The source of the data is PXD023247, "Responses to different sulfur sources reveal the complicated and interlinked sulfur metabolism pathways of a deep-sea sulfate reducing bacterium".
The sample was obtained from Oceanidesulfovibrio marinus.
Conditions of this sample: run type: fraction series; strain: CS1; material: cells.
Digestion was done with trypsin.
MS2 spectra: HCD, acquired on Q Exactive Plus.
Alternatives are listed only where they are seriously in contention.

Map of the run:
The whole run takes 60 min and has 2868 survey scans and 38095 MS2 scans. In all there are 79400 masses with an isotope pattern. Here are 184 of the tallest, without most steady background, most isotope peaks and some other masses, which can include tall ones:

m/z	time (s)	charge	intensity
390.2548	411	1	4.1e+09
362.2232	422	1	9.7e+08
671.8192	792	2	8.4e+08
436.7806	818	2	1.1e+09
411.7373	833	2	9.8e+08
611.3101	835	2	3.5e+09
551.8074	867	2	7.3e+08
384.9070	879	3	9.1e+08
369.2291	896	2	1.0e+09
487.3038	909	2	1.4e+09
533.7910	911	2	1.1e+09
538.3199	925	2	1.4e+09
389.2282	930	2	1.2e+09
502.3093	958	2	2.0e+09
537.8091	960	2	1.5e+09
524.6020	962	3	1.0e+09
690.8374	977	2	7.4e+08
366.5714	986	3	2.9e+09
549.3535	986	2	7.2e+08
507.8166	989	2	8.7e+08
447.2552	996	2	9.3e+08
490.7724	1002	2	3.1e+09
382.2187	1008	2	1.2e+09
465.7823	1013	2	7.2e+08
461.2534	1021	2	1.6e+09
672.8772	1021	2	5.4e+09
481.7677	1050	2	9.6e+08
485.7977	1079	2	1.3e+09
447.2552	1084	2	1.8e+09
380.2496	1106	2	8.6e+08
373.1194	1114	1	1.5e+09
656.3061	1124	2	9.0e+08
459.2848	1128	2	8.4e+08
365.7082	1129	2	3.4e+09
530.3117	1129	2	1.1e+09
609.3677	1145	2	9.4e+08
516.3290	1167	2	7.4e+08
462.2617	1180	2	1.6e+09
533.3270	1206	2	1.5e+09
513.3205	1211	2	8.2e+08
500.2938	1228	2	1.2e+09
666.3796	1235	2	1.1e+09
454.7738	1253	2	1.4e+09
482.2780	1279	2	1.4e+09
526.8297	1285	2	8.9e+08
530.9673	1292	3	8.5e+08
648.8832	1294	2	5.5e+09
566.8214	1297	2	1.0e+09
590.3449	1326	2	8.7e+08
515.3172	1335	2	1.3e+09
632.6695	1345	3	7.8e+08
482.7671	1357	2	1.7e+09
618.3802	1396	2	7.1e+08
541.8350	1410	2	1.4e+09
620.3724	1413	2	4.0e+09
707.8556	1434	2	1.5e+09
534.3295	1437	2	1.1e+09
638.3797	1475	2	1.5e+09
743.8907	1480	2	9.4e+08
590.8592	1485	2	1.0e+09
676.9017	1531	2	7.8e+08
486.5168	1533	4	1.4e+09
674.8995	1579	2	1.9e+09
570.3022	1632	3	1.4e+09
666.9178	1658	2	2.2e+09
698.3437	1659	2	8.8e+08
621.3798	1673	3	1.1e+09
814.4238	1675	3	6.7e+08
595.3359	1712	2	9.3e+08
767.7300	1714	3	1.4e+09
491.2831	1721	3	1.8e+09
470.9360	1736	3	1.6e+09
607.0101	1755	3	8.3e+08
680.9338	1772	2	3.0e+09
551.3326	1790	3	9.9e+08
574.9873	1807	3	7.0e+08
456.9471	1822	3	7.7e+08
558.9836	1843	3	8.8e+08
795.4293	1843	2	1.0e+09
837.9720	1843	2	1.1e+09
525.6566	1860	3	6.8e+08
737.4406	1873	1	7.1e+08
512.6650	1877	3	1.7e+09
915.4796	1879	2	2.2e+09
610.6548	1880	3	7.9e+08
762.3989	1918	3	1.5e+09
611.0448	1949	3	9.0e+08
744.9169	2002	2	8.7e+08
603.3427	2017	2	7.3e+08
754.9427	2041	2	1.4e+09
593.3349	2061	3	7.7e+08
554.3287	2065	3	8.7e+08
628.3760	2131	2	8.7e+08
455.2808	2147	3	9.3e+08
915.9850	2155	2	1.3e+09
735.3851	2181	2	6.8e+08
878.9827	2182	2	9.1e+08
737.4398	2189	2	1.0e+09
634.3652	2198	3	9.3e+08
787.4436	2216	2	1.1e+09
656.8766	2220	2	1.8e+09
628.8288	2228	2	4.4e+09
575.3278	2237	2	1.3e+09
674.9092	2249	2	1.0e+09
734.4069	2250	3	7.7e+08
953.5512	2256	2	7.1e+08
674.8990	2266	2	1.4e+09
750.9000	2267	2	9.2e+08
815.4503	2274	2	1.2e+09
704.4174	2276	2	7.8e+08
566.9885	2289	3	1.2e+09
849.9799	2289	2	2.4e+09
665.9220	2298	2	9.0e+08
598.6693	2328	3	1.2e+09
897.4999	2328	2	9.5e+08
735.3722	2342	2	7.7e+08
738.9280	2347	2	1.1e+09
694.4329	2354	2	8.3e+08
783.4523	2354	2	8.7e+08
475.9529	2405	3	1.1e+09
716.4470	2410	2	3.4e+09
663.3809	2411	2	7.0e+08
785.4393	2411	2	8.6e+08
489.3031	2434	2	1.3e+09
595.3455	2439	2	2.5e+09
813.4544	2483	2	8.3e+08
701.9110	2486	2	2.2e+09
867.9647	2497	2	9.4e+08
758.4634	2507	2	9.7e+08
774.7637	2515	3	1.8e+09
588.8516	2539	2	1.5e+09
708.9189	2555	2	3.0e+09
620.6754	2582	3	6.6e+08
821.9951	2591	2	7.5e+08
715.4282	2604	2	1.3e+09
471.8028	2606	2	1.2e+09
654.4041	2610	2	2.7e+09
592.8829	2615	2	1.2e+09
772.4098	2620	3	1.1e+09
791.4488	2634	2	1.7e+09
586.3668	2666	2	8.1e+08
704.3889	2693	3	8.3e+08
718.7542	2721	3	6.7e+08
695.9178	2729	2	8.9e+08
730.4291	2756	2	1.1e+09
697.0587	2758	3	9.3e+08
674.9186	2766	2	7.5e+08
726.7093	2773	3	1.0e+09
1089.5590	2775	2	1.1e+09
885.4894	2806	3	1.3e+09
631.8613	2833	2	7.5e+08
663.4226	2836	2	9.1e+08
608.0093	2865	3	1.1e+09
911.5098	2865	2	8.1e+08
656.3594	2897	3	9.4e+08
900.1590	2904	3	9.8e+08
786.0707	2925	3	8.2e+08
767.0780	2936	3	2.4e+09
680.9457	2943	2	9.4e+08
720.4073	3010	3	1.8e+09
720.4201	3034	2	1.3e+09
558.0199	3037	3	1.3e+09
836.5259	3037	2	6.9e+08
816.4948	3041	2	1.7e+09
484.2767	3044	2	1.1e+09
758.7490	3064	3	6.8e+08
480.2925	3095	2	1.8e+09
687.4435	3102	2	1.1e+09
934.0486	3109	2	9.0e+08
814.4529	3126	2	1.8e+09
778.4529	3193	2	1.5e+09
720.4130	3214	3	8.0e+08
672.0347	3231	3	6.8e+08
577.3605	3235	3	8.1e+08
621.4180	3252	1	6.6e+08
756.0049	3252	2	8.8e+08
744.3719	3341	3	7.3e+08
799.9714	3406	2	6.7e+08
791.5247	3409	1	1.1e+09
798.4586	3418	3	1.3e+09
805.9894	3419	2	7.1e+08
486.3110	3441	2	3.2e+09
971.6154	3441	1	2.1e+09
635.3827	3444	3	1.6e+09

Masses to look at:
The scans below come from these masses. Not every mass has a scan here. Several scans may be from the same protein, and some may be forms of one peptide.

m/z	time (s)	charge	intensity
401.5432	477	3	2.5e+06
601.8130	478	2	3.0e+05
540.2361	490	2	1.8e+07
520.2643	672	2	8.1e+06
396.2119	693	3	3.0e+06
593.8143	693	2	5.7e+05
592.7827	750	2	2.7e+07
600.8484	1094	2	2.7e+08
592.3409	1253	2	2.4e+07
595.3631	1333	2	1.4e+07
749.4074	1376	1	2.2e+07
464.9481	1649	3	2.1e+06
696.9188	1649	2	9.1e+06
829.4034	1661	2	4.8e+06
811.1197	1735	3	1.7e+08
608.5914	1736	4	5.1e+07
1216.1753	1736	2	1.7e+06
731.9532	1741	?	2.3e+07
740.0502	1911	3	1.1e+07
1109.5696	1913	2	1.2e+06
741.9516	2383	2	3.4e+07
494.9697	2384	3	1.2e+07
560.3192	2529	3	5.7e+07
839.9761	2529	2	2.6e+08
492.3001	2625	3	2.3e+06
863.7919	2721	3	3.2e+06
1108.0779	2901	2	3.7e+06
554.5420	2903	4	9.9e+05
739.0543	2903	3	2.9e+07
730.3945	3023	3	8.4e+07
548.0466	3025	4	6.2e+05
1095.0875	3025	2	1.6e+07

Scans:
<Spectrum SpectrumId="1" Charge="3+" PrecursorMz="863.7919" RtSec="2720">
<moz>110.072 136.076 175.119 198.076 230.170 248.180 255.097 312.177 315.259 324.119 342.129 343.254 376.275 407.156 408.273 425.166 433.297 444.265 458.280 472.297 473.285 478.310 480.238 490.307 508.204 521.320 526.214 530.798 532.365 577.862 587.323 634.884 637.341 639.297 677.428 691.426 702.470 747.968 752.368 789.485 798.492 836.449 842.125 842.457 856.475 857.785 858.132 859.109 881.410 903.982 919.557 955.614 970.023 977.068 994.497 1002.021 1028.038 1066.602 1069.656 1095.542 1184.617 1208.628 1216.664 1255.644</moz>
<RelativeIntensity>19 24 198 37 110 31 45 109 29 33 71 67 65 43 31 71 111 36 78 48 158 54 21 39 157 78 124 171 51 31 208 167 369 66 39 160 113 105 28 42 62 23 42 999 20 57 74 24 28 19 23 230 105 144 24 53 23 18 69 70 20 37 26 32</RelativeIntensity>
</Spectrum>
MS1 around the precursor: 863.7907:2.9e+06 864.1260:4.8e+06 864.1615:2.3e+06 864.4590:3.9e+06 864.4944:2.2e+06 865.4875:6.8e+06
Explained peaks:
| m/z | ion |
|---|---|
| 175.119 | y1 |
| 473.285 | y8(2+) |
| 530.798 | y9(2+) |
| 856.475 | y15(2+) |
| 1002.021 | y18(2+) |
| 343.254 | b1 |
| 472.297 | b2 |
| 587.323 | b3 |
| 1255.644 | y11-NH3 |
| 970.023 | y18-CH4SO(2+) |
| 315.259 | a1 |
| 842.457 | prec-CH4SO(3+) |
| 857.785 | prec-H2O(3+) |
| 230.170 | intact tag |
Ranked matches:
1. [+229.1629]-LEN[+0.9840]GM[+15.9949]SVLVQPDDRFPLASVR - 0.80
2. other - 0.20
Protein: Insulinase family protein (E8L03_07705, A0ABX6NDZ7), if the peptide is right

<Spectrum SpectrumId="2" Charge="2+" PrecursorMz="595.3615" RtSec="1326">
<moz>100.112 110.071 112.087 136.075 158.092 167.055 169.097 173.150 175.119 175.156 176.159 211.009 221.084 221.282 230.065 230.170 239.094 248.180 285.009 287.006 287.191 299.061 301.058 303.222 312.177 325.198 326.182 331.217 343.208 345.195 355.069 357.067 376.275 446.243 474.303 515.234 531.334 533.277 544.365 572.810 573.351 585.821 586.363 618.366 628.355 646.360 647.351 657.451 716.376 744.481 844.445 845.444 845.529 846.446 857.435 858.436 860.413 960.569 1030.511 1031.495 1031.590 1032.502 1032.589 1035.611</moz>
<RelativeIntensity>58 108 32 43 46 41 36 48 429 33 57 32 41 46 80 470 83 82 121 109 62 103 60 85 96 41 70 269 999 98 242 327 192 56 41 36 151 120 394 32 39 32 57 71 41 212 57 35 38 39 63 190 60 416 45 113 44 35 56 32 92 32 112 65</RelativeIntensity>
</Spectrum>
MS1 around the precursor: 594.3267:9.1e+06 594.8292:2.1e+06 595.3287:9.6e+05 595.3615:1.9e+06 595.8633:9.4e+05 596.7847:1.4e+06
Explained peaks:
| m/z | ion |
|---|---|
| 376.275 | y1 |
| 544.365 | y3 |
| 657.451 | y4 |
| 744.481 | y5 |
| 845.529 | y6 |
| 345.195 | b1 |
| 446.243 | b2 |
| 533.277 | b3 |
| 646.360 | b4 |
| 628.355 | b4-H2O |
| 618.366 | a4 |
| 230.170 | intact tag |
Ranked matches:
1. [+229.1629]-DTSLPAK[+229.1629] - 0.99
Protein: Insulinase family protein (E8L03_07705, A0ABX6NDZ7)

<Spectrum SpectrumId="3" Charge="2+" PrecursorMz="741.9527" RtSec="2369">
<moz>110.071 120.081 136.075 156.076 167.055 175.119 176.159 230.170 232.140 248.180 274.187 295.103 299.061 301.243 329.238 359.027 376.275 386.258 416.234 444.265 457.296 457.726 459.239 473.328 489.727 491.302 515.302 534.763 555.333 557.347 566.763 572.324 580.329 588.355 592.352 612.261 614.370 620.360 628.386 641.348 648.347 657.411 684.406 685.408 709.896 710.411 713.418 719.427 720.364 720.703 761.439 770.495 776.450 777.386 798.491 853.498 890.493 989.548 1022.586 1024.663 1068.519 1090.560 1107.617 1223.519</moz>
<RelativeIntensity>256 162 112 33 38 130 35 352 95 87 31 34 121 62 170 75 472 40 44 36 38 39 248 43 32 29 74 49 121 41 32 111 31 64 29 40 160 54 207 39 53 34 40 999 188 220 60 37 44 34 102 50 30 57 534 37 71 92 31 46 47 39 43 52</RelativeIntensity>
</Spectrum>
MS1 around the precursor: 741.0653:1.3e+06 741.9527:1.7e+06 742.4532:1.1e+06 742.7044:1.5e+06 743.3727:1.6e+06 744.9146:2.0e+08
Explained peaks:
| m/z | ion |
|---|---|
| 376.275 | y1 |
| 491.302 | y2 |
| 588.355 | y3 |
| 1024.663 | y7 |
| 459.239 | b3 |
| 572.324 | b4 |
| 685.408 | b5 |
| 798.491 | b6 |
| 1107.617 | b9 |
| 657.411 | a5 |
| 770.495 | a6 |
| 230.170 | intact tag |
Ranked matches:
1. [+229.1629]-GGDLLLPPDK[+229.1629] - 0.99
Protein: Insulinase family protein (E8L03_07705, A0ABX6NDZ7)

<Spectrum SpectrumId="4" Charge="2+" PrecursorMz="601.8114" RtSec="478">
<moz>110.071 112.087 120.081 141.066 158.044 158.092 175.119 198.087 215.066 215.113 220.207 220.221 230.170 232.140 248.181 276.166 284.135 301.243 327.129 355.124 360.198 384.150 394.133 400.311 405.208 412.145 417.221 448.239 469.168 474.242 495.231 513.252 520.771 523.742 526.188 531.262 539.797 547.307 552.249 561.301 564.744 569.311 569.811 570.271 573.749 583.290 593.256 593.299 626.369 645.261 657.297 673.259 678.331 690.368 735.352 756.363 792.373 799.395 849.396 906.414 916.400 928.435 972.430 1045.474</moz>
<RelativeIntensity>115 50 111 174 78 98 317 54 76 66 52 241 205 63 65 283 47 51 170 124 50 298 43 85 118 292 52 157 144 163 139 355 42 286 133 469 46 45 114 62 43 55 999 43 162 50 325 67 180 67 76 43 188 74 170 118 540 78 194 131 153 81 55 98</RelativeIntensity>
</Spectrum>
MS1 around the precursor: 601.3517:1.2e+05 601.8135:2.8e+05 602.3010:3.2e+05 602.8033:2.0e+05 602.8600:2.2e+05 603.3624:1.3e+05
Explained peaks:
| m/z | ion |
|---|---|
| 175.119 | y1 |
| 232.140 | y2 |
| 513.252 | y5 |
| 690.368 | b4 |
| 158.092 | y1-NH3 |
| 215.113 | y2-NH3 |
| 626.369 | b4-CH4SO |
| 405.208 | b5-H2O(2+) |
| 301.243 | a1 |
| 400.311 | a2 |
| 569.811 | prec-CH4SO(2+) |
| 593.299 | prec-NH3(2+) |
| 110.071 | imm. H |
| 112.087 | imm. R-NH3 |
| 230.170 | intact tag |
Ranked matches:
1. [+229.1629]-VVM[+15.9949]DHGSGR - 0.90
Protein: AsmA domain-containing protein (DQK91_20560, A0A6P1ZA63)

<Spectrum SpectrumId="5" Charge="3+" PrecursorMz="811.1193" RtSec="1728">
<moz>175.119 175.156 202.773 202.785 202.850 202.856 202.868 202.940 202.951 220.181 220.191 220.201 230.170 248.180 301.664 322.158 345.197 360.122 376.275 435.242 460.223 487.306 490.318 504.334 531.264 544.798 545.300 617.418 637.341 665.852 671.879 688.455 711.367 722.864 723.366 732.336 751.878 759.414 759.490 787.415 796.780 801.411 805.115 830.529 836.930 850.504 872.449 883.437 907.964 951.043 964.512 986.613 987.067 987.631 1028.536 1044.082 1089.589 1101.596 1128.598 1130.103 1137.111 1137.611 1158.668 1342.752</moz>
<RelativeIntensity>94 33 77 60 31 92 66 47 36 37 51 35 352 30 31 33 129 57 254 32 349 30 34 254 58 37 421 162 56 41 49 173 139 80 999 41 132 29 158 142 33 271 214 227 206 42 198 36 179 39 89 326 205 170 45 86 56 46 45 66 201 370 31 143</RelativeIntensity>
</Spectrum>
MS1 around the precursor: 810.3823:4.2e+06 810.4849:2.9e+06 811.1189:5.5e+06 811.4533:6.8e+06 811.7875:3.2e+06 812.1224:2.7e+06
Explained peaks:
| m/z | ion |
|---|---|
| 376.275 | y1 |
| 504.334 | y2 |
| 617.418 | y3 |
| 688.455 | y4 |
| 759.490 | y5 |
| 830.529 | y6 |
| 986.613 | y8 |
| 1158.668 | y10 |
| 1342.752 | y12 |
| 671.879 | y12(2+) |
| 850.504 | y13(2+) |
| 951.043 | y15(2+) |
| 1044.082 | y17(2+) |
| 345.197 | b1 |
| 460.223 | b2 |
| 531.264 | b3 |
| 732.336 | b5 |
| 1089.589 | b6 |
| 545.300 | b6(2+) |
| 637.341 | b8(2+) |
| 665.852 | b9(2+) |
| 723.366 | b10(2+) |
| 751.878 | b11(2+) |
| 801.411 | b12(2+) |
| 836.930 | b13(2+) |
| 872.449 | b14(2+) |
| 907.964 | b15(2+) |
| 964.512 | b16(2+) |
| 1028.536 | b17(2+) |
| 487.306 | y2-NH3 |
| 805.115 | prec-H2O(3+) |
| 230.170 | intact tag |
Ranked matches:
1. [+229.1629]-DDASNK[+229.1629]PSGDGVAAALQK[+229.1629] - 0.99
Protein: Insulinase family protein (E8L03_07705, A0ABX6NDZ7)

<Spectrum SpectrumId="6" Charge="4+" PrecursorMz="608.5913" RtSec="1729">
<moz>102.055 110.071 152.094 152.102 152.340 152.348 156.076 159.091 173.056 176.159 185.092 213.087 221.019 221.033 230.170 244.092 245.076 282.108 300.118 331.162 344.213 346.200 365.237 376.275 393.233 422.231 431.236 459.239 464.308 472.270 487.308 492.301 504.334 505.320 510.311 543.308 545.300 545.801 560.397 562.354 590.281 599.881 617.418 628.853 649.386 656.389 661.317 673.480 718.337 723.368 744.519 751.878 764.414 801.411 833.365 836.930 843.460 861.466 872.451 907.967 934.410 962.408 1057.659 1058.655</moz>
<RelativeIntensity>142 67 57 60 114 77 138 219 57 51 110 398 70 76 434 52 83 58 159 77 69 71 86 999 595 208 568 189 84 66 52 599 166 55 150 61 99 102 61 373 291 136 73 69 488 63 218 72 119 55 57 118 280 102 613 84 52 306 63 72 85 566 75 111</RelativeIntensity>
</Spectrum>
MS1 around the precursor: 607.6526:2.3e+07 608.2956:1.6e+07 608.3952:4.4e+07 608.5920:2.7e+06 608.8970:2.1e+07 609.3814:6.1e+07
The same neutral mass as scan 5, in a different charge state and at about the same time. The peaks in common include that scan's b11(2+), b12(2+), b13(2+), b14(2+), b15(2+), y1, y2 and y3.
Explained peaks:
| m/z | ion |
|---|---|
| 376.275 | y1 |
| 504.334 | y2 |
| 617.418 | y3 |
| 545.300 | b6(2+) |
| 723.368 | b10(2+) |
| 751.878 | b11(2+) |
| 801.411 | b12(2+) |
| 836.930 | b13(2+) |
| 872.451 | b14(2+) |
| 907.967 | b15(2+) |
| 487.308 | y2-NH3 |
| 230.170 | intact tag |
| 545.801 | b6(2+) M+1 |
Ranked matches:
1. [+229.1629]-DDASNK[+229.1629]PSGDGVAAALQK[+229.1629] - 0.99
Protein: Insulinase family protein (E8L03_07705, A0ABX6NDZ7)
Probably co-isolated: [+229.1629]-NDMAGDEPDSWK[+229.1629] (3+), giving b2 459.239, y2 562.354, b3 590.281, y3 649.386, b4 661.317, b5 718.337, y4 764.414, b6 833.365, y5 861.466, b7 962.408

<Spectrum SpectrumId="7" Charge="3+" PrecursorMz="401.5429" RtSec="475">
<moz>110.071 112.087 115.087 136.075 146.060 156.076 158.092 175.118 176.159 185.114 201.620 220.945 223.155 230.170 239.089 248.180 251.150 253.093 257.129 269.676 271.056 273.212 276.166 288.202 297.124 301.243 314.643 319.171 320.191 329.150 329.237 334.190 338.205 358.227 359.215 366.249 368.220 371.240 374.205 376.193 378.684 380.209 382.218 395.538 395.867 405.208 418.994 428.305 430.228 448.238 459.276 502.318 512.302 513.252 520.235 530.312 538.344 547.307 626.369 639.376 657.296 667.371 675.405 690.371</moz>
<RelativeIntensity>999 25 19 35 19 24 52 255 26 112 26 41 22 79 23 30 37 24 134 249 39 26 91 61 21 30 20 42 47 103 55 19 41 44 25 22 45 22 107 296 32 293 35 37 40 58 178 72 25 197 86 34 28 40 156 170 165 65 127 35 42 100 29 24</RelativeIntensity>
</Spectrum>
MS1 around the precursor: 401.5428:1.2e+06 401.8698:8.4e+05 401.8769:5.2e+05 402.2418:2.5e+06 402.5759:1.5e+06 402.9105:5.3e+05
The same neutral mass as scan 4, in a different charge state and at about the same time. Recurring here: scan 4's b4, y1 and y5.
Explained peaks:
| m/z | ion |
|---|---|
| 175.118 | y1 |
| 319.171 | y3 |
| 376.193 | y4 |
| 513.252 | y5 |
| 257.129 | y5(2+) |
| 314.643 | y6(2+) |
| 329.237 | b1 |
| 428.305 | b2 |
| 690.371 | b4 |
| 158.092 | y1-NH3 |
| 626.369 | b4-CH4SO |
| 405.208 | b5-H2O(2+) |
| 301.243 | a1 |
| 380.209 | prec-CH4SO(3+) |
| 395.538 | prec-H2O(3+) |
| 395.867 | prec-NH3(3+) |
| 110.071 | imm. H |
| 112.087 | imm. R-NH3 |
| 230.170 | intact tag |
Ranked matches:
1. [+229.1629]-VVM[+15.9949]DHGSGR - 0.99
Protein: AsmA domain-containing protein (DQK91_20560, A0A6P1ZA63)

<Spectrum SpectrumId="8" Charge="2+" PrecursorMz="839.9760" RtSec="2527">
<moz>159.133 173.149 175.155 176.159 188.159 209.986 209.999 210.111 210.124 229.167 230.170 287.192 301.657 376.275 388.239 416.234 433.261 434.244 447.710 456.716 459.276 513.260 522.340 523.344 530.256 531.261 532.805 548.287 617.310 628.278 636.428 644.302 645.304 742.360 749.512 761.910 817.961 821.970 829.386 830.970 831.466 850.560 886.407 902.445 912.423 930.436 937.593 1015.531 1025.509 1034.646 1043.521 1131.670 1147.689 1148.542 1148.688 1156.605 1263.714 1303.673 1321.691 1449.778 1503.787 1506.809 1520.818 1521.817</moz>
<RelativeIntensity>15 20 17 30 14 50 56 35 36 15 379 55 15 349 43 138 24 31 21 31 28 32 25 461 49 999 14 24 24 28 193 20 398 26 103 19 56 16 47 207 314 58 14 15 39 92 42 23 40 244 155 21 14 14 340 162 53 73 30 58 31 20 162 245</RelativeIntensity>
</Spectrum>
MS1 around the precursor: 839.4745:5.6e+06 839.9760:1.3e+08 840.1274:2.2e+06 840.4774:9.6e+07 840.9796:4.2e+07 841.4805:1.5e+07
Explained peaks:
| m/z | ion |
|---|---|
| 376.275 | y1 |
| 523.344 | y2 |
| 636.428 | y3 |
| 749.512 | y4 |
| 850.560 | y5 |
| 937.593 | y6 |
| 1034.646 | y7 |
| 1148.688 | y8 |
| 1263.714 | y9 |
| 287.192 | b1 |
| 416.234 | b2 |
| 531.261 | b3 |
| 645.304 | b4 |
| 742.360 | b5 |
| 829.386 | b6 |
| 930.436 | b7 |
| 1043.521 | b8 |
| 1156.605 | b9 |
| 1303.673 | b10 |
| 1131.670 | y8-NH3 |
| 628.278 | b4-NH3 |
| 912.423 | b7-H2O |
| 1025.509 | b8-H2O |
| 388.239 | a2 |
| 617.310 | a4 |
| 902.445 | a7 |
| 1015.531 | a8 |
| 830.970 | prec-H2O(2+) |
| 831.466 | prec-NH3(2+) |
| 230.170 | intact tag |
Ranked matches:
1. [+229.1629]-GEDNPSTLIFK[+229.1629] - 0.99
Protein: Insulinase family protein (E8L03_07705, A0ABX6NDZ7)

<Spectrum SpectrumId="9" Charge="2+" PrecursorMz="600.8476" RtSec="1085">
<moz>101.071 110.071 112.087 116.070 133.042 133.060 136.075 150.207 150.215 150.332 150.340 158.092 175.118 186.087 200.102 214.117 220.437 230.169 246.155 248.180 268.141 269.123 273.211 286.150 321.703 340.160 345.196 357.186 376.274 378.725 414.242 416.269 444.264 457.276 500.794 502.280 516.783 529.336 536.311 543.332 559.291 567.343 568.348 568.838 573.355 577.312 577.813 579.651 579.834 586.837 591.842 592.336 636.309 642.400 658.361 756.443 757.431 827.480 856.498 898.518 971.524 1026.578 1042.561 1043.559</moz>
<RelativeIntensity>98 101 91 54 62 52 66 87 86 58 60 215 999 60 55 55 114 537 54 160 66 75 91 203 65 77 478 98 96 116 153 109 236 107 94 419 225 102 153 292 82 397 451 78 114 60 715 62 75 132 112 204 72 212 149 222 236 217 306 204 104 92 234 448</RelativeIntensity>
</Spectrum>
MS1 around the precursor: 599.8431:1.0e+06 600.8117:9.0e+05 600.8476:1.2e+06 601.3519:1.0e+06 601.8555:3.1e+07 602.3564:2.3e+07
Explained peaks:
| m/z | ion |
|---|---|
| 175.118 | y1 |
| 559.291 | y5 |
| 658.361 | y6 |
| 757.431 | y7 |
| 856.498 | y8 |
| 345.196 | b1 |
| 444.264 | b2 |
| 543.332 | b3 |
| 642.400 | b4 |
| 756.443 | b5 |
| 827.480 | b6 |
| 898.518 | b7 |
| 1026.578 | b8 |
| 158.092 | y1-NH3 |
| 286.150 | y2-NH3 |
| 357.186 | y3-NH3 |
| 416.269 | a2 |
| 591.842 | prec-H2O(2+) |
| 592.336 | prec-NH3(2+) |
| 186.087 | int NA |
| 200.102 | int AQ |
| 214.117 | int VN |
| 101.071 | imm. Q |
| 112.087 | imm. R-NH3 |
| 230.169 | intact tag |
Ranked matches:
1. [+229.1629]-DVVVNAAQR - 0.99
Protein: Insulinase family protein (E8L03_07705, A0ABX6NDZ7)

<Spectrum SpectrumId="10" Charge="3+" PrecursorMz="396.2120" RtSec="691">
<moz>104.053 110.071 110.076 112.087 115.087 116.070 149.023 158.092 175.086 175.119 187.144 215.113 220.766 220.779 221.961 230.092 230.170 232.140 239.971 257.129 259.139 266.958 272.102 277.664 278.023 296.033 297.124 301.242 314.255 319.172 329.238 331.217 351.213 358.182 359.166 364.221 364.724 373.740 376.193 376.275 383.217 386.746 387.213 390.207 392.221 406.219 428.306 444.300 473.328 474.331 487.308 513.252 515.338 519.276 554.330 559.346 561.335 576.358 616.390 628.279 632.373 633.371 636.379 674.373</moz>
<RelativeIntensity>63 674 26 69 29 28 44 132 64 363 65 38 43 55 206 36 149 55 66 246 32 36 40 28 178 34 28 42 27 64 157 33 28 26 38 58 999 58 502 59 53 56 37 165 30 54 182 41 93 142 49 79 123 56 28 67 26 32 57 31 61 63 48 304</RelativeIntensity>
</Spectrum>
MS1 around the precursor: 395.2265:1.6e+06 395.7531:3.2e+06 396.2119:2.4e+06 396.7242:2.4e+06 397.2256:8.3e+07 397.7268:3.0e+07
Compared with scan 7, this peptide measures about 15.99 Da lighter. Recurring here: that scan's b1, b2, y1, y3, y4, y5 and y5(2+). Shifted by that mass: that scan's b4 to 674.373.
Explained peaks:
| m/z | ion |
|---|---|
| 175.119 | y1 |
| 232.140 | y2 |
| 319.172 | y3 |
| 376.193 | y4 |
| 513.252 | y5 |
| 257.129 | y5(2+) |
| 628.279 | y6 |
| 329.238 | b1 |
| 428.306 | b2 |
| 559.346 | b3 |
| 674.373 | b4 |
| 406.219 | b5(2+) |
| 158.092 | y1-NH3 |
| 215.113 | y2-NH3 |
| 358.182 | y4-H2O |
| 359.166 | y4-NH3 |
| 301.242 | a1 |
| 390.207 | prec-H2O(3+) |
| 104.053 | imm. M |
| 110.071 | imm. H |
| 112.087 | imm. R-NH3 |
| 230.170 | intact tag |
Ranked matches:
1. [+229.1629]-VVMDHGSGR - 0.99
Protein: AsmA domain-containing protein (DQK91_20560, A0A6P1ZA63)

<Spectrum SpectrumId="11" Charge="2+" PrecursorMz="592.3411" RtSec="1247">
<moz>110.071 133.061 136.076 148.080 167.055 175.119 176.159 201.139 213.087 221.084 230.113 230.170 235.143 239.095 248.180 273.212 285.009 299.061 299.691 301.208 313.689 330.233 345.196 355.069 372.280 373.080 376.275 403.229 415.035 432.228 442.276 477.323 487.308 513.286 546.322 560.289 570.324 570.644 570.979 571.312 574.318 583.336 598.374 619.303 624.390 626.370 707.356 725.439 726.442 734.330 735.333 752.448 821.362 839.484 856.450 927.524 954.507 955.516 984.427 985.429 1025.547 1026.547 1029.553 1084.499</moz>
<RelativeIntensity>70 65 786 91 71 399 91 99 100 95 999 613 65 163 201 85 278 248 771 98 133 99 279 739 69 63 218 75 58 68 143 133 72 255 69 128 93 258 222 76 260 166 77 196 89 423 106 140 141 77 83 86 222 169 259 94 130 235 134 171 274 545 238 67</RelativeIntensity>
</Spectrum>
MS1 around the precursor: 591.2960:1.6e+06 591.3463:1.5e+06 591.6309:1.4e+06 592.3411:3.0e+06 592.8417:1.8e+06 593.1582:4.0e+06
Explained peaks:
| m/z | ion |
|---|---|
| 376.275 | y1 |
| 477.323 | y2 |
| 624.390 | y3 |
| 752.448 | y5 |
| 839.484 | y6 |
| 345.196 | b1 |
| 432.228 | b2 |
| 560.289 | b4 |
| 707.356 | b5 |
| 583.336 | prec-H2O(2+) |
| 230.170 | intact tag |
Ranked matches:
1. [+229.1629]-DSGAFTK[+229.1629] - 0.90
Protein: AsmA domain-containing protein (DQK91_20560, A0A6P1ZA63)

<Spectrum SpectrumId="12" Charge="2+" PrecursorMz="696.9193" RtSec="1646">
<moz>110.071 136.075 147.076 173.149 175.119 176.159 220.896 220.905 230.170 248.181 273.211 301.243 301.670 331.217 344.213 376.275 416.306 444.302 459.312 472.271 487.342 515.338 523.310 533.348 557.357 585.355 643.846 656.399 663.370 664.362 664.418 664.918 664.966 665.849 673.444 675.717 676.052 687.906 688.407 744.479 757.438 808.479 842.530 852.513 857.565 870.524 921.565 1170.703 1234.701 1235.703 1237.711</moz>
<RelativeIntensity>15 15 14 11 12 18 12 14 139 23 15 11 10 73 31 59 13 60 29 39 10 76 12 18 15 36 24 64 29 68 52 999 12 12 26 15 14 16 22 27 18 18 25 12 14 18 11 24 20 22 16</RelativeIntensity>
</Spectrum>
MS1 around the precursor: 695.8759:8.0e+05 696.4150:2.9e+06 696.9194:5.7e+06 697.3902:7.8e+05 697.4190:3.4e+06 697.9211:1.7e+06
Explained peaks:
| m/z | ion |
|---|---|
| 376.275 | y1 |
| 523.310 | y2 |
| 808.479 | y5 |
| 921.565 | y6 |
| 344.213 | b1 |
| 472.271 | b2 |
| 585.355 | b3 |
| 757.438 | b5 |
| 870.524 | b6 |
| 459.312 | y2-CH4SO |
| 673.444 | y4-CH4SO |
| 744.479 | y5-CH4SO |
| 857.565 | y6-CH4SO |
| 852.513 | b6-H2O |
| 557.357 | a3 |
| 842.530 | a6 |
| 664.918 | prec-CH4SO(2+) |
| 687.906 | prec-H2O(2+) |
| 688.407 | prec-NH3(2+) |
| 230.170 | intact tag |
Ranked matches:
1. [+229.1629]-NQLATIM[+15.9949]K[+229.1629] - 0.99
Protein: Insulinase family protein (E8L03_07705, A0ABX6NDZ7)

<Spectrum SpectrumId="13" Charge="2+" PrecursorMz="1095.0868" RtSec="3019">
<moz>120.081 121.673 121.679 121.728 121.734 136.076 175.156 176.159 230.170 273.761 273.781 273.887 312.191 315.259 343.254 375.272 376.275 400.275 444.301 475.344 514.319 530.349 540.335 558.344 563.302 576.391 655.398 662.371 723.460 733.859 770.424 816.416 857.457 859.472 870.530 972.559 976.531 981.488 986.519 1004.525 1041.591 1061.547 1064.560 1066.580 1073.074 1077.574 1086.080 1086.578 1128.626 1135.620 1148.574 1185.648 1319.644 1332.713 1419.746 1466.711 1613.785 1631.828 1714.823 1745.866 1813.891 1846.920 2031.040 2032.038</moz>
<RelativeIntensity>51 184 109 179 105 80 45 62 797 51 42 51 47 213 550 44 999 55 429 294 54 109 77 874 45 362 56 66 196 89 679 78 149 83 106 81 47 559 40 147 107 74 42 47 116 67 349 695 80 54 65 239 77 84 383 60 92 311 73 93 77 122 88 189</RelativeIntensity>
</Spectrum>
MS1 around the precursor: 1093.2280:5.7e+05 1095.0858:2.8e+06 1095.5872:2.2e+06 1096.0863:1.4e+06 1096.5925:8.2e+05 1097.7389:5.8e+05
Explained peaks:
| m/z | ion |
|---|---|
| 376.275 | y1 |
| 475.344 | y2 |
| 576.391 | y3 |
| 723.460 | y4 |
| 870.530 | y5 |
| 1041.591 | y7 |
| 1128.626 | y8 |
| 1185.648 | y9 |
| 1332.713 | y10 |
| 1419.746 | y11 |
| 1631.828 | y13 |
| 816.416 | y13(2+) |
| 1745.866 | y14 |
| 1846.920 | y15 |
| 343.254 | b1 |
| 444.301 | b2 |
| 558.344 | b3 |
| 655.398 | b4 |
| 770.424 | b5 |
| 857.457 | b6 |
| 1004.525 | b7 |
| 1061.547 | b8 |
| 1148.574 | b9 |
| 1319.644 | b11 |
| 1466.711 | b12 |
| 1613.785 | b13 |
| 1714.823 | b14 |
| 1813.891 | b15 |
| 540.335 | b3-H2O |
| 986.519 | b7-H2O |
| 315.259 | a1 |
| 530.349 | a3 |
| 976.531 | a7 |
| 1086.080 | prec-H2O(2+) |
| 1086.578 | prec-NH3(2+) |
| 120.081 | imm. F |
| 230.170 | intact tag |
Ranked matches:
1. [+229.1629]-LTNPDSFGSGNFFTVK[+229.1629] - 0.99
Protein: AsmA domain-containing protein (DQK91_20560, A0A6P1ZA63)

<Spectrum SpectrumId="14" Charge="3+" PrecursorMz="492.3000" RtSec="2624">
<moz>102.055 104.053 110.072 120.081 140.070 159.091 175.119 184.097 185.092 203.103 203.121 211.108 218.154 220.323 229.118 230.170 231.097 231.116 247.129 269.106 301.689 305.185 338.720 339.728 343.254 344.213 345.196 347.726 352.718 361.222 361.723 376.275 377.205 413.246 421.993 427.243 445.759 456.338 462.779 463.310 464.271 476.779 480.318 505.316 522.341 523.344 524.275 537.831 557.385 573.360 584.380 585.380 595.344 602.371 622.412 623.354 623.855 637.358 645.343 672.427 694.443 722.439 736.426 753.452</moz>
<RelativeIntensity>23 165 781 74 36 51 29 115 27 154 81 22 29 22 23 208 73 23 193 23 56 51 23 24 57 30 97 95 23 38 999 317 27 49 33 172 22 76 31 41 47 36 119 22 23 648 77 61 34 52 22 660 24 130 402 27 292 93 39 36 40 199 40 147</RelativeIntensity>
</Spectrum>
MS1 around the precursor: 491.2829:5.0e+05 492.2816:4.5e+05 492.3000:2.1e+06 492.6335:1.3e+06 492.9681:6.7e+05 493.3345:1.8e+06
Explained peaks:
| m/z | ion |
|---|---|
| 376.275 | y1 |
| 523.344 | y2 |
| 622.412 | y3 |
| 753.452 | y4 |
| 445.759 | y5(2+) |
| 343.254 | b1 |
| 456.338 | b2 |
| 585.380 | b3 |
| 722.439 | b4 |
| 361.723 | b4(2+) |
| 427.243 | b5(2+) |
| 476.779 | b6(2+) |
| 736.426 | y4-NH3 |
| 352.718 | b4-H2O(2+) |
| 557.385 | a3 |
| 694.443 | a4 |
| 203.121 | int MV-CO |
| 231.116 | int MV |
| 269.106 | int HM |
| 102.055 | imm. E |
| 104.053 | imm. M |
| 110.072 | imm. H |
| 120.081 | imm. F |
| 230.170 | intact tag |
Ranked matches:
1. [+229.1629]-LLEHMVFK[+229.1629] - 0.99
Protein: Insulinase family protein (E8L03_07705, A0ABX6NDZ7)

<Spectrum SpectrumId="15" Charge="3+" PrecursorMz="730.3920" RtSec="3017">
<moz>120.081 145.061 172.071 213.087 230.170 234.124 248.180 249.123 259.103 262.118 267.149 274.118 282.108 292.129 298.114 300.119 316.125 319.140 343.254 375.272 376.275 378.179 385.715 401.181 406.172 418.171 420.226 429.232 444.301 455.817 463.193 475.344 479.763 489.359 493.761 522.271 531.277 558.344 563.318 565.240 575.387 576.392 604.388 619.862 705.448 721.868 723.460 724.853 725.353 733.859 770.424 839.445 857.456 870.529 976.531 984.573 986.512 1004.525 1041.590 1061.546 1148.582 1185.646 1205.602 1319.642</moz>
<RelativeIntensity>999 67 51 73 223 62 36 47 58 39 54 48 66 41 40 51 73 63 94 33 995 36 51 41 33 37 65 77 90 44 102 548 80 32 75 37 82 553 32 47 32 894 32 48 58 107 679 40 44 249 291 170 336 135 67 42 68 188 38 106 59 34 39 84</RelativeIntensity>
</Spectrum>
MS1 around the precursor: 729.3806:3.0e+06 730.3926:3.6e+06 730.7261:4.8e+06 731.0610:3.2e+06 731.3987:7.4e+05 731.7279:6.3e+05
Same neutral mass as scan 13, in a different charge state and at about the same time. Recurring here: that scan's b11, y1, y2, y3, y4, y5, y7 and y9.
Explained peaks:
| m/z | ion |
|---|---|
| 376.275 | y1 |
| 475.344 | y2 |
| 576.392 | y3 |
| 723.460 | y4 |
| 870.529 | y5 |
| 984.573 | y6 |
| 1041.590 | y7 |
| 1185.646 | y9 |
| 343.254 | b1 |
| 444.301 | b2 |
| 558.344 | b3 |
| 770.424 | b5 |
| 857.456 | b6 |
| 1004.525 | b7 |
| 1061.546 | b8 |
| 1148.582 | b9 |
| 1205.602 | b10 |
| 1319.642 | b11 |
| 705.448 | y4-H2O |
| 839.445 | b6-H2O |
| 986.512 | b7-H2O |
| 976.531 | a7 |
| 145.061 | int GS |
| 172.071 | int GN |
| 213.087 | int PD |
| 234.124 | int NF-CO |
| 249.123 | int FT |
| 259.103 | int SGN |
| 262.118 | int NF |
| 274.118 | int SFG-H2O |
| 282.108 | int PDS-H2O |
| 292.129 | int SFG |
| 300.119 | int PDS |
| 316.125 | int GSGN |
| 319.140 | int GNF |
| 406.172 | int SGNF |
| 120.081 | imm. F |
| 230.170 | intact tag |
Ranked matches:
1. [+229.1629]-LTNPDSFGSGNFFTVK[+229.1629] - 0.99
Protein: AsmA domain-containing protein (DQK91_20560, A0A6P1ZA63)

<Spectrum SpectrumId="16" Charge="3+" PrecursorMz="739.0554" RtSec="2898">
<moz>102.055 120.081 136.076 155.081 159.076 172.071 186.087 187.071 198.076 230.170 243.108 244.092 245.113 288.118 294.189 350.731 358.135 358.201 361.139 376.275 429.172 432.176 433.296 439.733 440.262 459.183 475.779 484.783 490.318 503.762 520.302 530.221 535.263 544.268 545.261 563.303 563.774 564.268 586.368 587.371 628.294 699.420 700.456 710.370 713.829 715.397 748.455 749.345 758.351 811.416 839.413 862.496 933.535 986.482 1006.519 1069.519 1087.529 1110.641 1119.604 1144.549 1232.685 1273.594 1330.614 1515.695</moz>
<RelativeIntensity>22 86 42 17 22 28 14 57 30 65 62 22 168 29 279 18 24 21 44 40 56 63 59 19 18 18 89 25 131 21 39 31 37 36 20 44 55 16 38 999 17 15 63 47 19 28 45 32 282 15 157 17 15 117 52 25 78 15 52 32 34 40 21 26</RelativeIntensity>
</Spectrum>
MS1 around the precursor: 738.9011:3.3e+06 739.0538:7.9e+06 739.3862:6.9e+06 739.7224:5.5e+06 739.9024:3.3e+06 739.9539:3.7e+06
Explained peaks:
| m/z | ion |
|---|---|
| 376.275 | y1 |
| 433.296 | y2 |
| 490.318 | y3 |
| 587.371 | y4 |
| 294.189 | y4(2+) |
| 700.456 | y5 |
| 350.731 | y5(2+) |
| 563.303 | b3 |
| 710.370 | b4 |
| 839.413 | b5 |
| 986.482 | b6 |
| 1087.529 | b7 |
| 1144.549 | b8 |
| 1273.594 | b9 |
| 1330.614 | b10 |
| 1515.695 | b12 |
| 1069.519 | b7-H2O |
| 811.416 | a5 |
| 155.081 | int PG |
| 159.076 | int TG |
| 172.071 | int GN |
| 186.087 | int NA |
| 187.071 | int GE |
| 243.108 | int GNA |
| 244.092 | int GEG |
| 288.118 | int TGE |
| 358.135 | int GEGN |
| 102.055 | imm. E |
| 120.081 | imm. F |
| 230.170 | intact tag |
Ranked matches:
1. [+229.1629]-GFEFEFTGEGNALPGGK[+229.1629] - 0.99
Protein: AsmA domain-containing protein (DQK91_20560, A0A6P1ZA63)

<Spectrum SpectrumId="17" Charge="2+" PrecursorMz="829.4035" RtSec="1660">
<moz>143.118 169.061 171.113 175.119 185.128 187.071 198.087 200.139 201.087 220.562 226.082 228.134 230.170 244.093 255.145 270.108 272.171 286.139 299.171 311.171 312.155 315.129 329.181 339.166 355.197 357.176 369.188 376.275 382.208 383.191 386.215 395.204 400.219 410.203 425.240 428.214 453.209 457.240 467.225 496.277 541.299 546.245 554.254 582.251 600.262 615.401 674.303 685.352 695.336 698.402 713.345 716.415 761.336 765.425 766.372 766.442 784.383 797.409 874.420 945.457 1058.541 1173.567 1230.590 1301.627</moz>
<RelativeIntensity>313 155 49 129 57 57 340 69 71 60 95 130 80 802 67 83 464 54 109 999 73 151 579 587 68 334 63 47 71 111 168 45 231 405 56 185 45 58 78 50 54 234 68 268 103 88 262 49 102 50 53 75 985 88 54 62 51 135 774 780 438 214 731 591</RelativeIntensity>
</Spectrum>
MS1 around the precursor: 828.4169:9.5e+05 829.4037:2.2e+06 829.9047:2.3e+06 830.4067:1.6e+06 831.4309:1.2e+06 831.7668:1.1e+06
Explained peaks:
| m/z | ion |
|---|---|
| 175.119 | y1 |
| 272.171 | y2 |
| 386.215 | y3 |
| 546.245 | y4 |
| 674.303 | y5 |
| 761.336 | y6 |
| 874.420 | y7 |
| 945.457 | y8 |
| 1058.541 | y9 |
| 1173.567 | y10 |
| 1230.590 | y11 |
| 1301.627 | y12 |
| 187.071 | b2 |
| 244.093 | b3 |
| 357.176 | b4 |
| 428.214 | b5 |
| 600.262 | b7 |
| 713.345 | b8 |
| 784.383 | b9 |
| 255.145 | y2-NH3 |
| 369.188 | y3-NH3 |
| 169.061 | b2-H2O |
| 226.082 | b3-H2O |
| 339.166 | b4-H2O |
| 410.203 | b5-H2O |
| 467.225 | b6-H2O |
| 582.251 | b7-H2O |
| 695.336 | b8-H2O |
| 766.372 | b9-H2O |
| 329.181 | a4 |
| 400.219 | a5 |
| 685.352 | a8 |
| 143.118 | int GI-CO |
| 171.113 | int GI |
| 185.128 | int IA |
| 228.134 | int GGI |
| 286.139 | int GDL |
| 299.171 | int GGIA |
Ranked matches:
1. EGGIAGDLALSQC[+57.0215]NPR - 0.99
Protein: AsmA domain-containing protein (DQK91_20560, A0A6P1ZA63)

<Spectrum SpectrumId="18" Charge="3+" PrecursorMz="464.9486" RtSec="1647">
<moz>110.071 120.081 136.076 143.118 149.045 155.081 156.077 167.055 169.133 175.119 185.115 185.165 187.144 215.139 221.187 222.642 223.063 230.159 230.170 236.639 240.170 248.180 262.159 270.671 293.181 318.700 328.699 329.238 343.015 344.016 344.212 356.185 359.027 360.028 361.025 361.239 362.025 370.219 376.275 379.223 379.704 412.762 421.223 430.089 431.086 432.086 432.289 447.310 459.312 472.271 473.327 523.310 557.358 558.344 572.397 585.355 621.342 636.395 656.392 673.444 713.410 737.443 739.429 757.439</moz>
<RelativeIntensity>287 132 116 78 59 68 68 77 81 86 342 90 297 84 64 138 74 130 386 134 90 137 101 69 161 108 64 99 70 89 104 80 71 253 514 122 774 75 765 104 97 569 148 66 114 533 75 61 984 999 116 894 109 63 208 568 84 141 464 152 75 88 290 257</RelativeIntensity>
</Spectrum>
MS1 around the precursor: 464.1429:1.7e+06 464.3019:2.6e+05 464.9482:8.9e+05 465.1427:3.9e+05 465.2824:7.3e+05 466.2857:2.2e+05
Same neutral mass as scan 12, in a different charge state and at about the same time. The peaks in common include scan 12's b1, b2, b3, b5, y1 and y2.
Explained peaks:
| m/z | ion |
|---|---|
| 376.275 | y1 |
| 523.310 | y2 |
| 262.159 | y2(2+) |
| 636.395 | y3 |
| 318.700 | y3(2+) |
| 737.443 | y4 |
| 344.212 | b1 |
| 472.271 | b2 |
| 585.355 | b3 |
| 656.392 | b4 |
| 757.439 | b5 |
| 459.312 | y2-CH4SO |
| 230.159 | y2-CH4SO(2+) |
| 572.397 | y3-CH4SO |
| 673.444 | y4-CH4SO |
| 739.429 | b5-H2O |
| 557.358 | a3 |
| 230.170 | intact tag |
Ranked matches:
1. [+229.1629]-NQLATIM[+15.9949]K[+229.1629] - 0.99
Protein: Insulinase family protein (E8L03_07705, A0ABX6NDZ7)

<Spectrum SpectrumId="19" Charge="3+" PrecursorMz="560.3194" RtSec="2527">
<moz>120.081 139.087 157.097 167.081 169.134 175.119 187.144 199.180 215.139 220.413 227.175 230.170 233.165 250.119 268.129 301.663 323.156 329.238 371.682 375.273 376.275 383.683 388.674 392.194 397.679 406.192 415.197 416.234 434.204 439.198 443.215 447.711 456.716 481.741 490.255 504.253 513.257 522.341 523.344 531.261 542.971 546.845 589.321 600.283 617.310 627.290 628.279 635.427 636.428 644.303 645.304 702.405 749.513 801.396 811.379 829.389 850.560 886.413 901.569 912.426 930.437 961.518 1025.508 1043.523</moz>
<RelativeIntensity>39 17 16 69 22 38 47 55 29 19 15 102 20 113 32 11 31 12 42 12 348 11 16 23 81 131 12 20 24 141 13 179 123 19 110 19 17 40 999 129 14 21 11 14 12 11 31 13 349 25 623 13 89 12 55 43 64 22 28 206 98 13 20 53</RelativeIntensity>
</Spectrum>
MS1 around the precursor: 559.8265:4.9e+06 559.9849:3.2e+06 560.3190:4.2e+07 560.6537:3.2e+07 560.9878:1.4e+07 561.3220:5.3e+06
The same neutral mass as scan 8, in a different charge state and at about the same time. Shared peaks include scan 8's b6, b7, b8, y1, y2, y3, y4 and y5.
Explained peaks:
| m/z | ion |
|---|---|
| 376.275 | y1 |
| 523.344 | y2 |
| 636.428 | y3 |
| 749.513 | y4 |
| 850.560 | y5 |
| 416.234 | b2 |
| 531.261 | b3 |
| 645.304 | b4 |
| 829.389 | b6 |
| 930.437 | b7 |
| 1043.523 | b8 |
| 627.290 | b4-H2O |
| 628.279 | b4-NH3 |
| 811.379 | b6-H2O |
| 912.426 | b7-H2O |
| 1025.508 | b8-H2O |
| 617.310 | a4 |
| 801.396 | a6 |
| 187.144 | int TL-CO |
| 199.180 | int LI-CO |
| 215.139 | int TL |
| 227.175 | int LI |
| 120.081 | imm. F |
| 230.170 | intact tag |
Ranked matches:
1. [+229.1629]-GEDNPSTLIFK[+229.1629] - 0.99
Protein: Insulinase family protein (E8L03_07705, A0ABX6NDZ7)

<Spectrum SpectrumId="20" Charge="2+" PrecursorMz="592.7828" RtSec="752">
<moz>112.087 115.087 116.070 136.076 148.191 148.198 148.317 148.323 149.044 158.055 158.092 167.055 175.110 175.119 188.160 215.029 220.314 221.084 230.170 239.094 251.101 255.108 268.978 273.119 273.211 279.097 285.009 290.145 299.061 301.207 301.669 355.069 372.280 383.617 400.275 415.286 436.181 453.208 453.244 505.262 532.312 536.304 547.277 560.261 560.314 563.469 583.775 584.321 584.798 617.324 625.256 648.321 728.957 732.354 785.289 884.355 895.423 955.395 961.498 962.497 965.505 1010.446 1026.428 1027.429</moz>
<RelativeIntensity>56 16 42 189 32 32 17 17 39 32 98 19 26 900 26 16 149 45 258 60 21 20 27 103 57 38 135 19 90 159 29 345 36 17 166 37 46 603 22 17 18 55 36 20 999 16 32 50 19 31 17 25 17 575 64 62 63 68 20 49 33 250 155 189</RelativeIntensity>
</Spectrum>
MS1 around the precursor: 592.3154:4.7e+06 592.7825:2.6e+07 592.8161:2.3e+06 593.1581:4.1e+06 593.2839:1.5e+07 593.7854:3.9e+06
Explained peaks:
| m/z | ion |
|---|---|
| 175.119 | y1 |
| 290.145 | y2 |
| 453.208 | y3 |
| 625.256 | y5 |
| 785.289 | y6 |
| 884.355 | y7 |
| 301.207 | b1 |
| 400.275 | b2 |
| 617.324 | b4 |
| 732.354 | b5 |
| 895.423 | b6 |
| 1010.446 | b7 |
| 158.092 | y1-NH3 |
| 273.119 | y2-NH3 |
| 436.181 | y3-NH3 |
| 273.211 | a1 |
| 372.280 | a2 |
| 532.312 | a3 |
| 583.775 | prec-H2O(2+) |
| 251.101 | int DY-CO |
| 279.097 | int DY |
| 112.087 | imm. R-NH3 |
| 136.076 | imm. Y |
| 230.170 | intact tag |
Ranked matches:
1. [+229.1629]-AVC[+57.0215]GDYDR - 0.99
Protein: Insulinase family protein (E8L03_07705, A0ABX6NDZ7)

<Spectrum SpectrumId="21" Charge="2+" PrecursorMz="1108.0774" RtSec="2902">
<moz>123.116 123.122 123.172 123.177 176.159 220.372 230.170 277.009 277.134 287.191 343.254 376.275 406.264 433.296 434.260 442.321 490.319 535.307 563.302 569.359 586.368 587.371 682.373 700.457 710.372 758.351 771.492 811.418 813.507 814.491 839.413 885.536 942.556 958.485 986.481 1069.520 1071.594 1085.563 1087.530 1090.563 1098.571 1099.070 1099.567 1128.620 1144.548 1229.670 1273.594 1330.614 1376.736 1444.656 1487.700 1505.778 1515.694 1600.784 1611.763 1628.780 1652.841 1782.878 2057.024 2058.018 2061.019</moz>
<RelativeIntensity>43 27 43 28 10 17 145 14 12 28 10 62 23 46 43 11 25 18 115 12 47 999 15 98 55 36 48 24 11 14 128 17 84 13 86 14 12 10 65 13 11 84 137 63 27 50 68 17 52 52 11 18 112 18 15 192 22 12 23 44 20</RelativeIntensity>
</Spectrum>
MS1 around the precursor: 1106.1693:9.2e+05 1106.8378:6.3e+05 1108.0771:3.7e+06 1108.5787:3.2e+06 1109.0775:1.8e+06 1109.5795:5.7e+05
Same neutral mass as scan 16, in a different charge state and at about the same time. The peaks in common include that scan's b9, b10, b12, y1, y2, y3, y4 and y5.
Explained peaks:
| m/z | ion |
|---|---|
| 376.275 | y1 |
| 433.296 | y2 |
| 490.319 | y3 |
| 587.371 | y4 |
| 700.457 | y5 |
| 771.492 | y6 |
| 885.536 | y7 |
| 942.556 | y8 |
| 1071.594 | y9 |
| 1128.620 | y10 |
| 1229.670 | y11 |
| 1376.736 | y12 |
| 1505.778 | y13 |
| 1652.841 | y14 |
| 287.191 | b1 |
| 434.260 | b2 |
| 563.302 | b3 |
| 710.372 | b4 |
| 839.413 | b5 |
| 986.481 | b6 |
| 1087.530 | b7 |
| 1144.548 | b8 |
| 1273.594 | b9 |
| 1330.614 | b10 |
| 1444.656 | b11 |
| 1515.694 | b12 |
| 1628.780 | b13 |
| 569.359 | y4-H2O |
| 1069.520 | b7-H2O |
| 1611.763 | b13-NH3 |
| 406.264 | a2 |
| 535.307 | a3 |
| 682.373 | a4 |
| 811.418 | a5 |
| 958.485 | a6 |
| 1487.700 | a12 |
| 1600.784 | a13 |
| 1099.070 | prec-H2O(2+) |
| 1099.567 | prec-NH3(2+) |
| 230.170 | intact tag |
Ranked matches:
1. [+229.1629]-GFEFEFTGEGNALPGGK[+229.1629] - 0.99
Protein: AsmA domain-containing protein (DQK91_20560, A0A6P1ZA63)

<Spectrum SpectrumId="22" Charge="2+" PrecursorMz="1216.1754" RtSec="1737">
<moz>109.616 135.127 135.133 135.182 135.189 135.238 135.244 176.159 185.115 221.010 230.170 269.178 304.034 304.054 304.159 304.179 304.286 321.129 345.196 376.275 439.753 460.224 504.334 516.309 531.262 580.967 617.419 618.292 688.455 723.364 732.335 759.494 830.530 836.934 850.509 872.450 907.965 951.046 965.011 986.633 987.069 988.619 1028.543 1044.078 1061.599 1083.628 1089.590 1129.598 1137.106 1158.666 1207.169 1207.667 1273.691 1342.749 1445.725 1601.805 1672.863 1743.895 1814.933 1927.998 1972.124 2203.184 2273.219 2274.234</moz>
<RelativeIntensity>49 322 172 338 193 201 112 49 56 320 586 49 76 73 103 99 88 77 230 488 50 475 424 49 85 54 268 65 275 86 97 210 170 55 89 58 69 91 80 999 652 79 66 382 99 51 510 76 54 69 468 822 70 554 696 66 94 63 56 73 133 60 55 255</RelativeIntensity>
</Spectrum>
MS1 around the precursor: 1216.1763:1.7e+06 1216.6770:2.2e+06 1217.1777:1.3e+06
The same neutral mass as scan 6, at another charge and at about the same time. Shared peaks include that scan's b10(2+), b13(2+), b14(2+), b15(2+), y1, y2 and y3.
Explained peaks:
| m/z | ion |
|---|---|
| 376.275 | y1 |
| 504.334 | y2 |
| 617.419 | y3 |
| 688.455 | y4 |
| 759.494 | y5 |
| 830.530 | y6 |
| 1158.666 | y10 |
| 1342.749 | y12 |
| 850.509 | y13(2+) |
| 951.046 | y15(2+) |
| 1972.124 | y16 |
| 1044.078 | y17(2+) |
| 345.196 | b1 |
| 460.224 | b2 |
| 531.262 | b3 |
| 618.292 | b4 |
| 732.335 | b5 |
| 1089.590 | b6 |
| 1273.691 | b8 |
| 1445.725 | b10 |
| 723.364 | b10(2+) |
| 1601.805 | b12 |
| 1672.863 | b13 |
| 836.934 | b13(2+) |
| 1743.895 | b14 |
| 872.450 | b14(2+) |
| 1814.933 | b15 |
| 907.965 | b15(2+) |
| 1927.998 | b16 |
| 1028.543 | b17(2+) |
| 1083.628 | y9-H2O |
| 1061.599 | a6 |
| 1207.169 | prec-H2O(2+) |
| 1207.667 | prec-NH3(2+) |
| 230.170 | intact tag |
Ranked matches:
1. [+229.1629]-DDASNK[+229.1629]PSGDGVAAALQK[+229.1629] - 0.99
Protein: Insulinase family protein (E8L03_07705, A0ABX6NDZ7)

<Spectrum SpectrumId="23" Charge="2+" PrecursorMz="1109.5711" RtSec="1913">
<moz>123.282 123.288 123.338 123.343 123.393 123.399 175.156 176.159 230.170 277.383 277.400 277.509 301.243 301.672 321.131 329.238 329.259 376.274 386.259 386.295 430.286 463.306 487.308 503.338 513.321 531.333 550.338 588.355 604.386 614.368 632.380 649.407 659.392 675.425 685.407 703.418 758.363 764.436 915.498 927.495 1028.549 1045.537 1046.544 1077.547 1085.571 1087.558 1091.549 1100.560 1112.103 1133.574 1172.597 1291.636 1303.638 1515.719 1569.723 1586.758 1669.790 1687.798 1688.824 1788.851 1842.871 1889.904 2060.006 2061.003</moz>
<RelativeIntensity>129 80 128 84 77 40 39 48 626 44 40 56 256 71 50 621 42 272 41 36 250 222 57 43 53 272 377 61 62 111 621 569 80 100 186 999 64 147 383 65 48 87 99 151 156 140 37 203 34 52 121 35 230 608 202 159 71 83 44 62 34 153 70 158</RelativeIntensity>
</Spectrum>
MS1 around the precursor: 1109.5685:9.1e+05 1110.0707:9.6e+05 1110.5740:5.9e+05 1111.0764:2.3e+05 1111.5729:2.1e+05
Explained peaks:
| m/z | ion |
|---|---|
| 376.274 | y1 |
| 463.306 | y2 |
| 550.338 | y3 |
| 649.407 | y4 |
| 764.436 | y5 |
| 927.495 | y6 |
| 1028.549 | y7 |
| 1085.571 | y8 |
| 1172.597 | y9 |
| 1303.638 | y10 |
| 1515.719 | y12 |
| 758.363 | y12(2+) |
| 1586.758 | y13 |
| 1687.798 | y14 |
| 1788.851 | y15 |
| 1889.904 | y16 |
| 329.238 | b1 |
| 430.286 | b2 |
| 531.333 | b3 |
| 632.380 | b4 |
| 703.418 | b5 |
| 915.498 | b7 |
| 1046.544 | b8 |
| 1133.574 | b9 |
| 1291.636 | b11 |
| 1569.723 | b13 |
| 1842.871 | b16 |
| 1669.790 | y14-H2O |
| 513.321 | b3-H2O |
| 614.368 | b4-H2O |
| 685.407 | b5-H2O |
| 301.243 | a1 |
| 503.338 | a3 |
| 604.386 | a4 |
| 675.425 | a5 |
| 1100.560 | prec-H2O(2+) |
| 230.170 | intact tag |
Ranked matches:
1. [+229.1629]-VTTTAPDMSGTYDVSSK[+229.1629] - 0.99
Protein: AsmA domain-containing protein (DQK91_20560, A0A6P1ZA63)

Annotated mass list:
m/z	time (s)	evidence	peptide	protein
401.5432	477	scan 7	[+229.1629]-VVM[+15.9949]DHGSGR	AsmA domain-containing protein (A0A6P1ZA63)
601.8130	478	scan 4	[+229.1629]-VVM[+15.9949]DHGSGR	AsmA domain-containing protein (A0A6P1ZA63)
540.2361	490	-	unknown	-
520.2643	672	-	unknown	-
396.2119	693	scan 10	[+229.1629]-VVMDHGSGR	AsmA domain-containing protein (A0A6P1ZA63)
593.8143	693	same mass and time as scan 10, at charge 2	[+229.1629]-VVMDHGSGR	AsmA domain-containing protein (A0A6P1ZA63)
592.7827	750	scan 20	[+229.1629]-AVC[+57.0215]GDYDR	Insulinase family protein (A0ABX6NDZ7)
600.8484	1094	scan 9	[+229.1629]-DVVVNAAQR	Insulinase family protein (A0ABX6NDZ7)
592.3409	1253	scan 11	[+229.1629]-DSGAFTK[+229.1629]	AsmA domain-containing protein (A0A6P1ZA63)
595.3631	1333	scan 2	[+229.1629]-DTSLPAK[+229.1629]	Insulinase family protein (A0ABX6NDZ7)
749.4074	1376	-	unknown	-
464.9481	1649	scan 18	[+229.1629]-NQLATIM[+15.9949]K[+229.1629]	Insulinase family protein (A0ABX6NDZ7)
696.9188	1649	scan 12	[+229.1629]-NQLATIM[+15.9949]K[+229.1629]	Insulinase family protein (A0ABX6NDZ7)
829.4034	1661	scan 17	EGGIAGDLALSQC[+57.0215]NPR	AsmA domain-containing protein (A0A6P1ZA63)
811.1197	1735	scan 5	[+229.1629]-DDASNK[+229.1629]PSGDGVAAALQK[+229.1629]	Insulinase family protein (A0ABX6NDZ7)
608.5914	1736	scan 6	[+229.1629]-DDASNK[+229.1629]PSGDGVAAALQK[+229.1629]	Insulinase family protein (A0ABX6NDZ7)
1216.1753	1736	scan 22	[+229.1629]-DDASNK[+229.1629]PSGDGVAAALQK[+229.1629]	Insulinase family protein (A0ABX6NDZ7)
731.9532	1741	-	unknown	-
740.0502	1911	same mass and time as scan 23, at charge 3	[+229.1629]-VTTTAPDMSGTYDVSSK[+229.1629]	AsmA domain-containing protein (A0A6P1ZA63)
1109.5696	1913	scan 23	[+229.1629]-VTTTAPDMSGTYDVSSK[+229.1629]	AsmA domain-containing protein (A0A6P1ZA63)
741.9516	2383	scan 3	[+229.1629]-GGDLLLPPDK[+229.1629]	Insulinase family protein (A0ABX6NDZ7)
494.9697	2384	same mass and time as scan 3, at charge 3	[+229.1629]-GGDLLLPPDK[+229.1629]	Insulinase family protein (A0ABX6NDZ7)
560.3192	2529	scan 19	[+229.1629]-GEDNPSTLIFK[+229.1629]	Insulinase family protein (A0ABX6NDZ7)
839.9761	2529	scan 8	[+229.1629]-GEDNPSTLIFK[+229.1629]	Insulinase family protein (A0ABX6NDZ7)
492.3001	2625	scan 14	[+229.1629]-LLEHMVFK[+229.1629]	Insulinase family protein (A0ABX6NDZ7)
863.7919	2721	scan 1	[+229.1629]-LEN[+0.9840]GM[+15.9949]SVLVQPDDRFPLASVR (uncertain)	Insulinase family protein (A0ABX6NDZ7), if the peptide is right
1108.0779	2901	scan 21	[+229.1629]-GFEFEFTGEGNALPGGK[+229.1629]	AsmA domain-containing protein (A0A6P1ZA63)
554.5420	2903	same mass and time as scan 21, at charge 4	[+229.1629]-GFEFEFTGEGNALPGGK[+229.1629]	AsmA domain-containing protein (A0A6P1ZA63)
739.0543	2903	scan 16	[+229.1629]-GFEFEFTGEGNALPGGK[+229.1629]	AsmA domain-containing protein (A0A6P1ZA63)
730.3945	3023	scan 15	[+229.1629]-LTNPDSFGSGNFFTVK[+229.1629]	AsmA domain-containing protein (A0A6P1ZA63)
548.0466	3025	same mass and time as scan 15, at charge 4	[+229.1629]-LTNPDSFGSGNFFTVK[+229.1629]	AsmA domain-containing protein (A0A6P1ZA63)
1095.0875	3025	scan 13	[+229.1629]-LTNPDSFGSGNFFTVK[+229.1629]	AsmA domain-containing protein (A0A6P1ZA63)

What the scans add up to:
- Scans 2, 3, 5, 6, 8, 9, 12, 14, 18, 19, 20 and 22: 8 peptides of Insulinase family protein (E8L03_07705, A0ABX6NDZ7). These scans cover residues 80-87, 163-173, 450-467, 486-492, 528-537, 618-625 and 682-698 of its 901 residues. Scan 1 may belong here too.
- Scans 4, 7, 10, 11, 13, 15, 16, 17, 21 and 23: 6 peptides of AsmA domain-containing protein (DQK91_20560, A0A6P1ZA63). These scans cover residues 76-91, 216-241, 246-262, 306-321 and 336-342 of its 744 residues.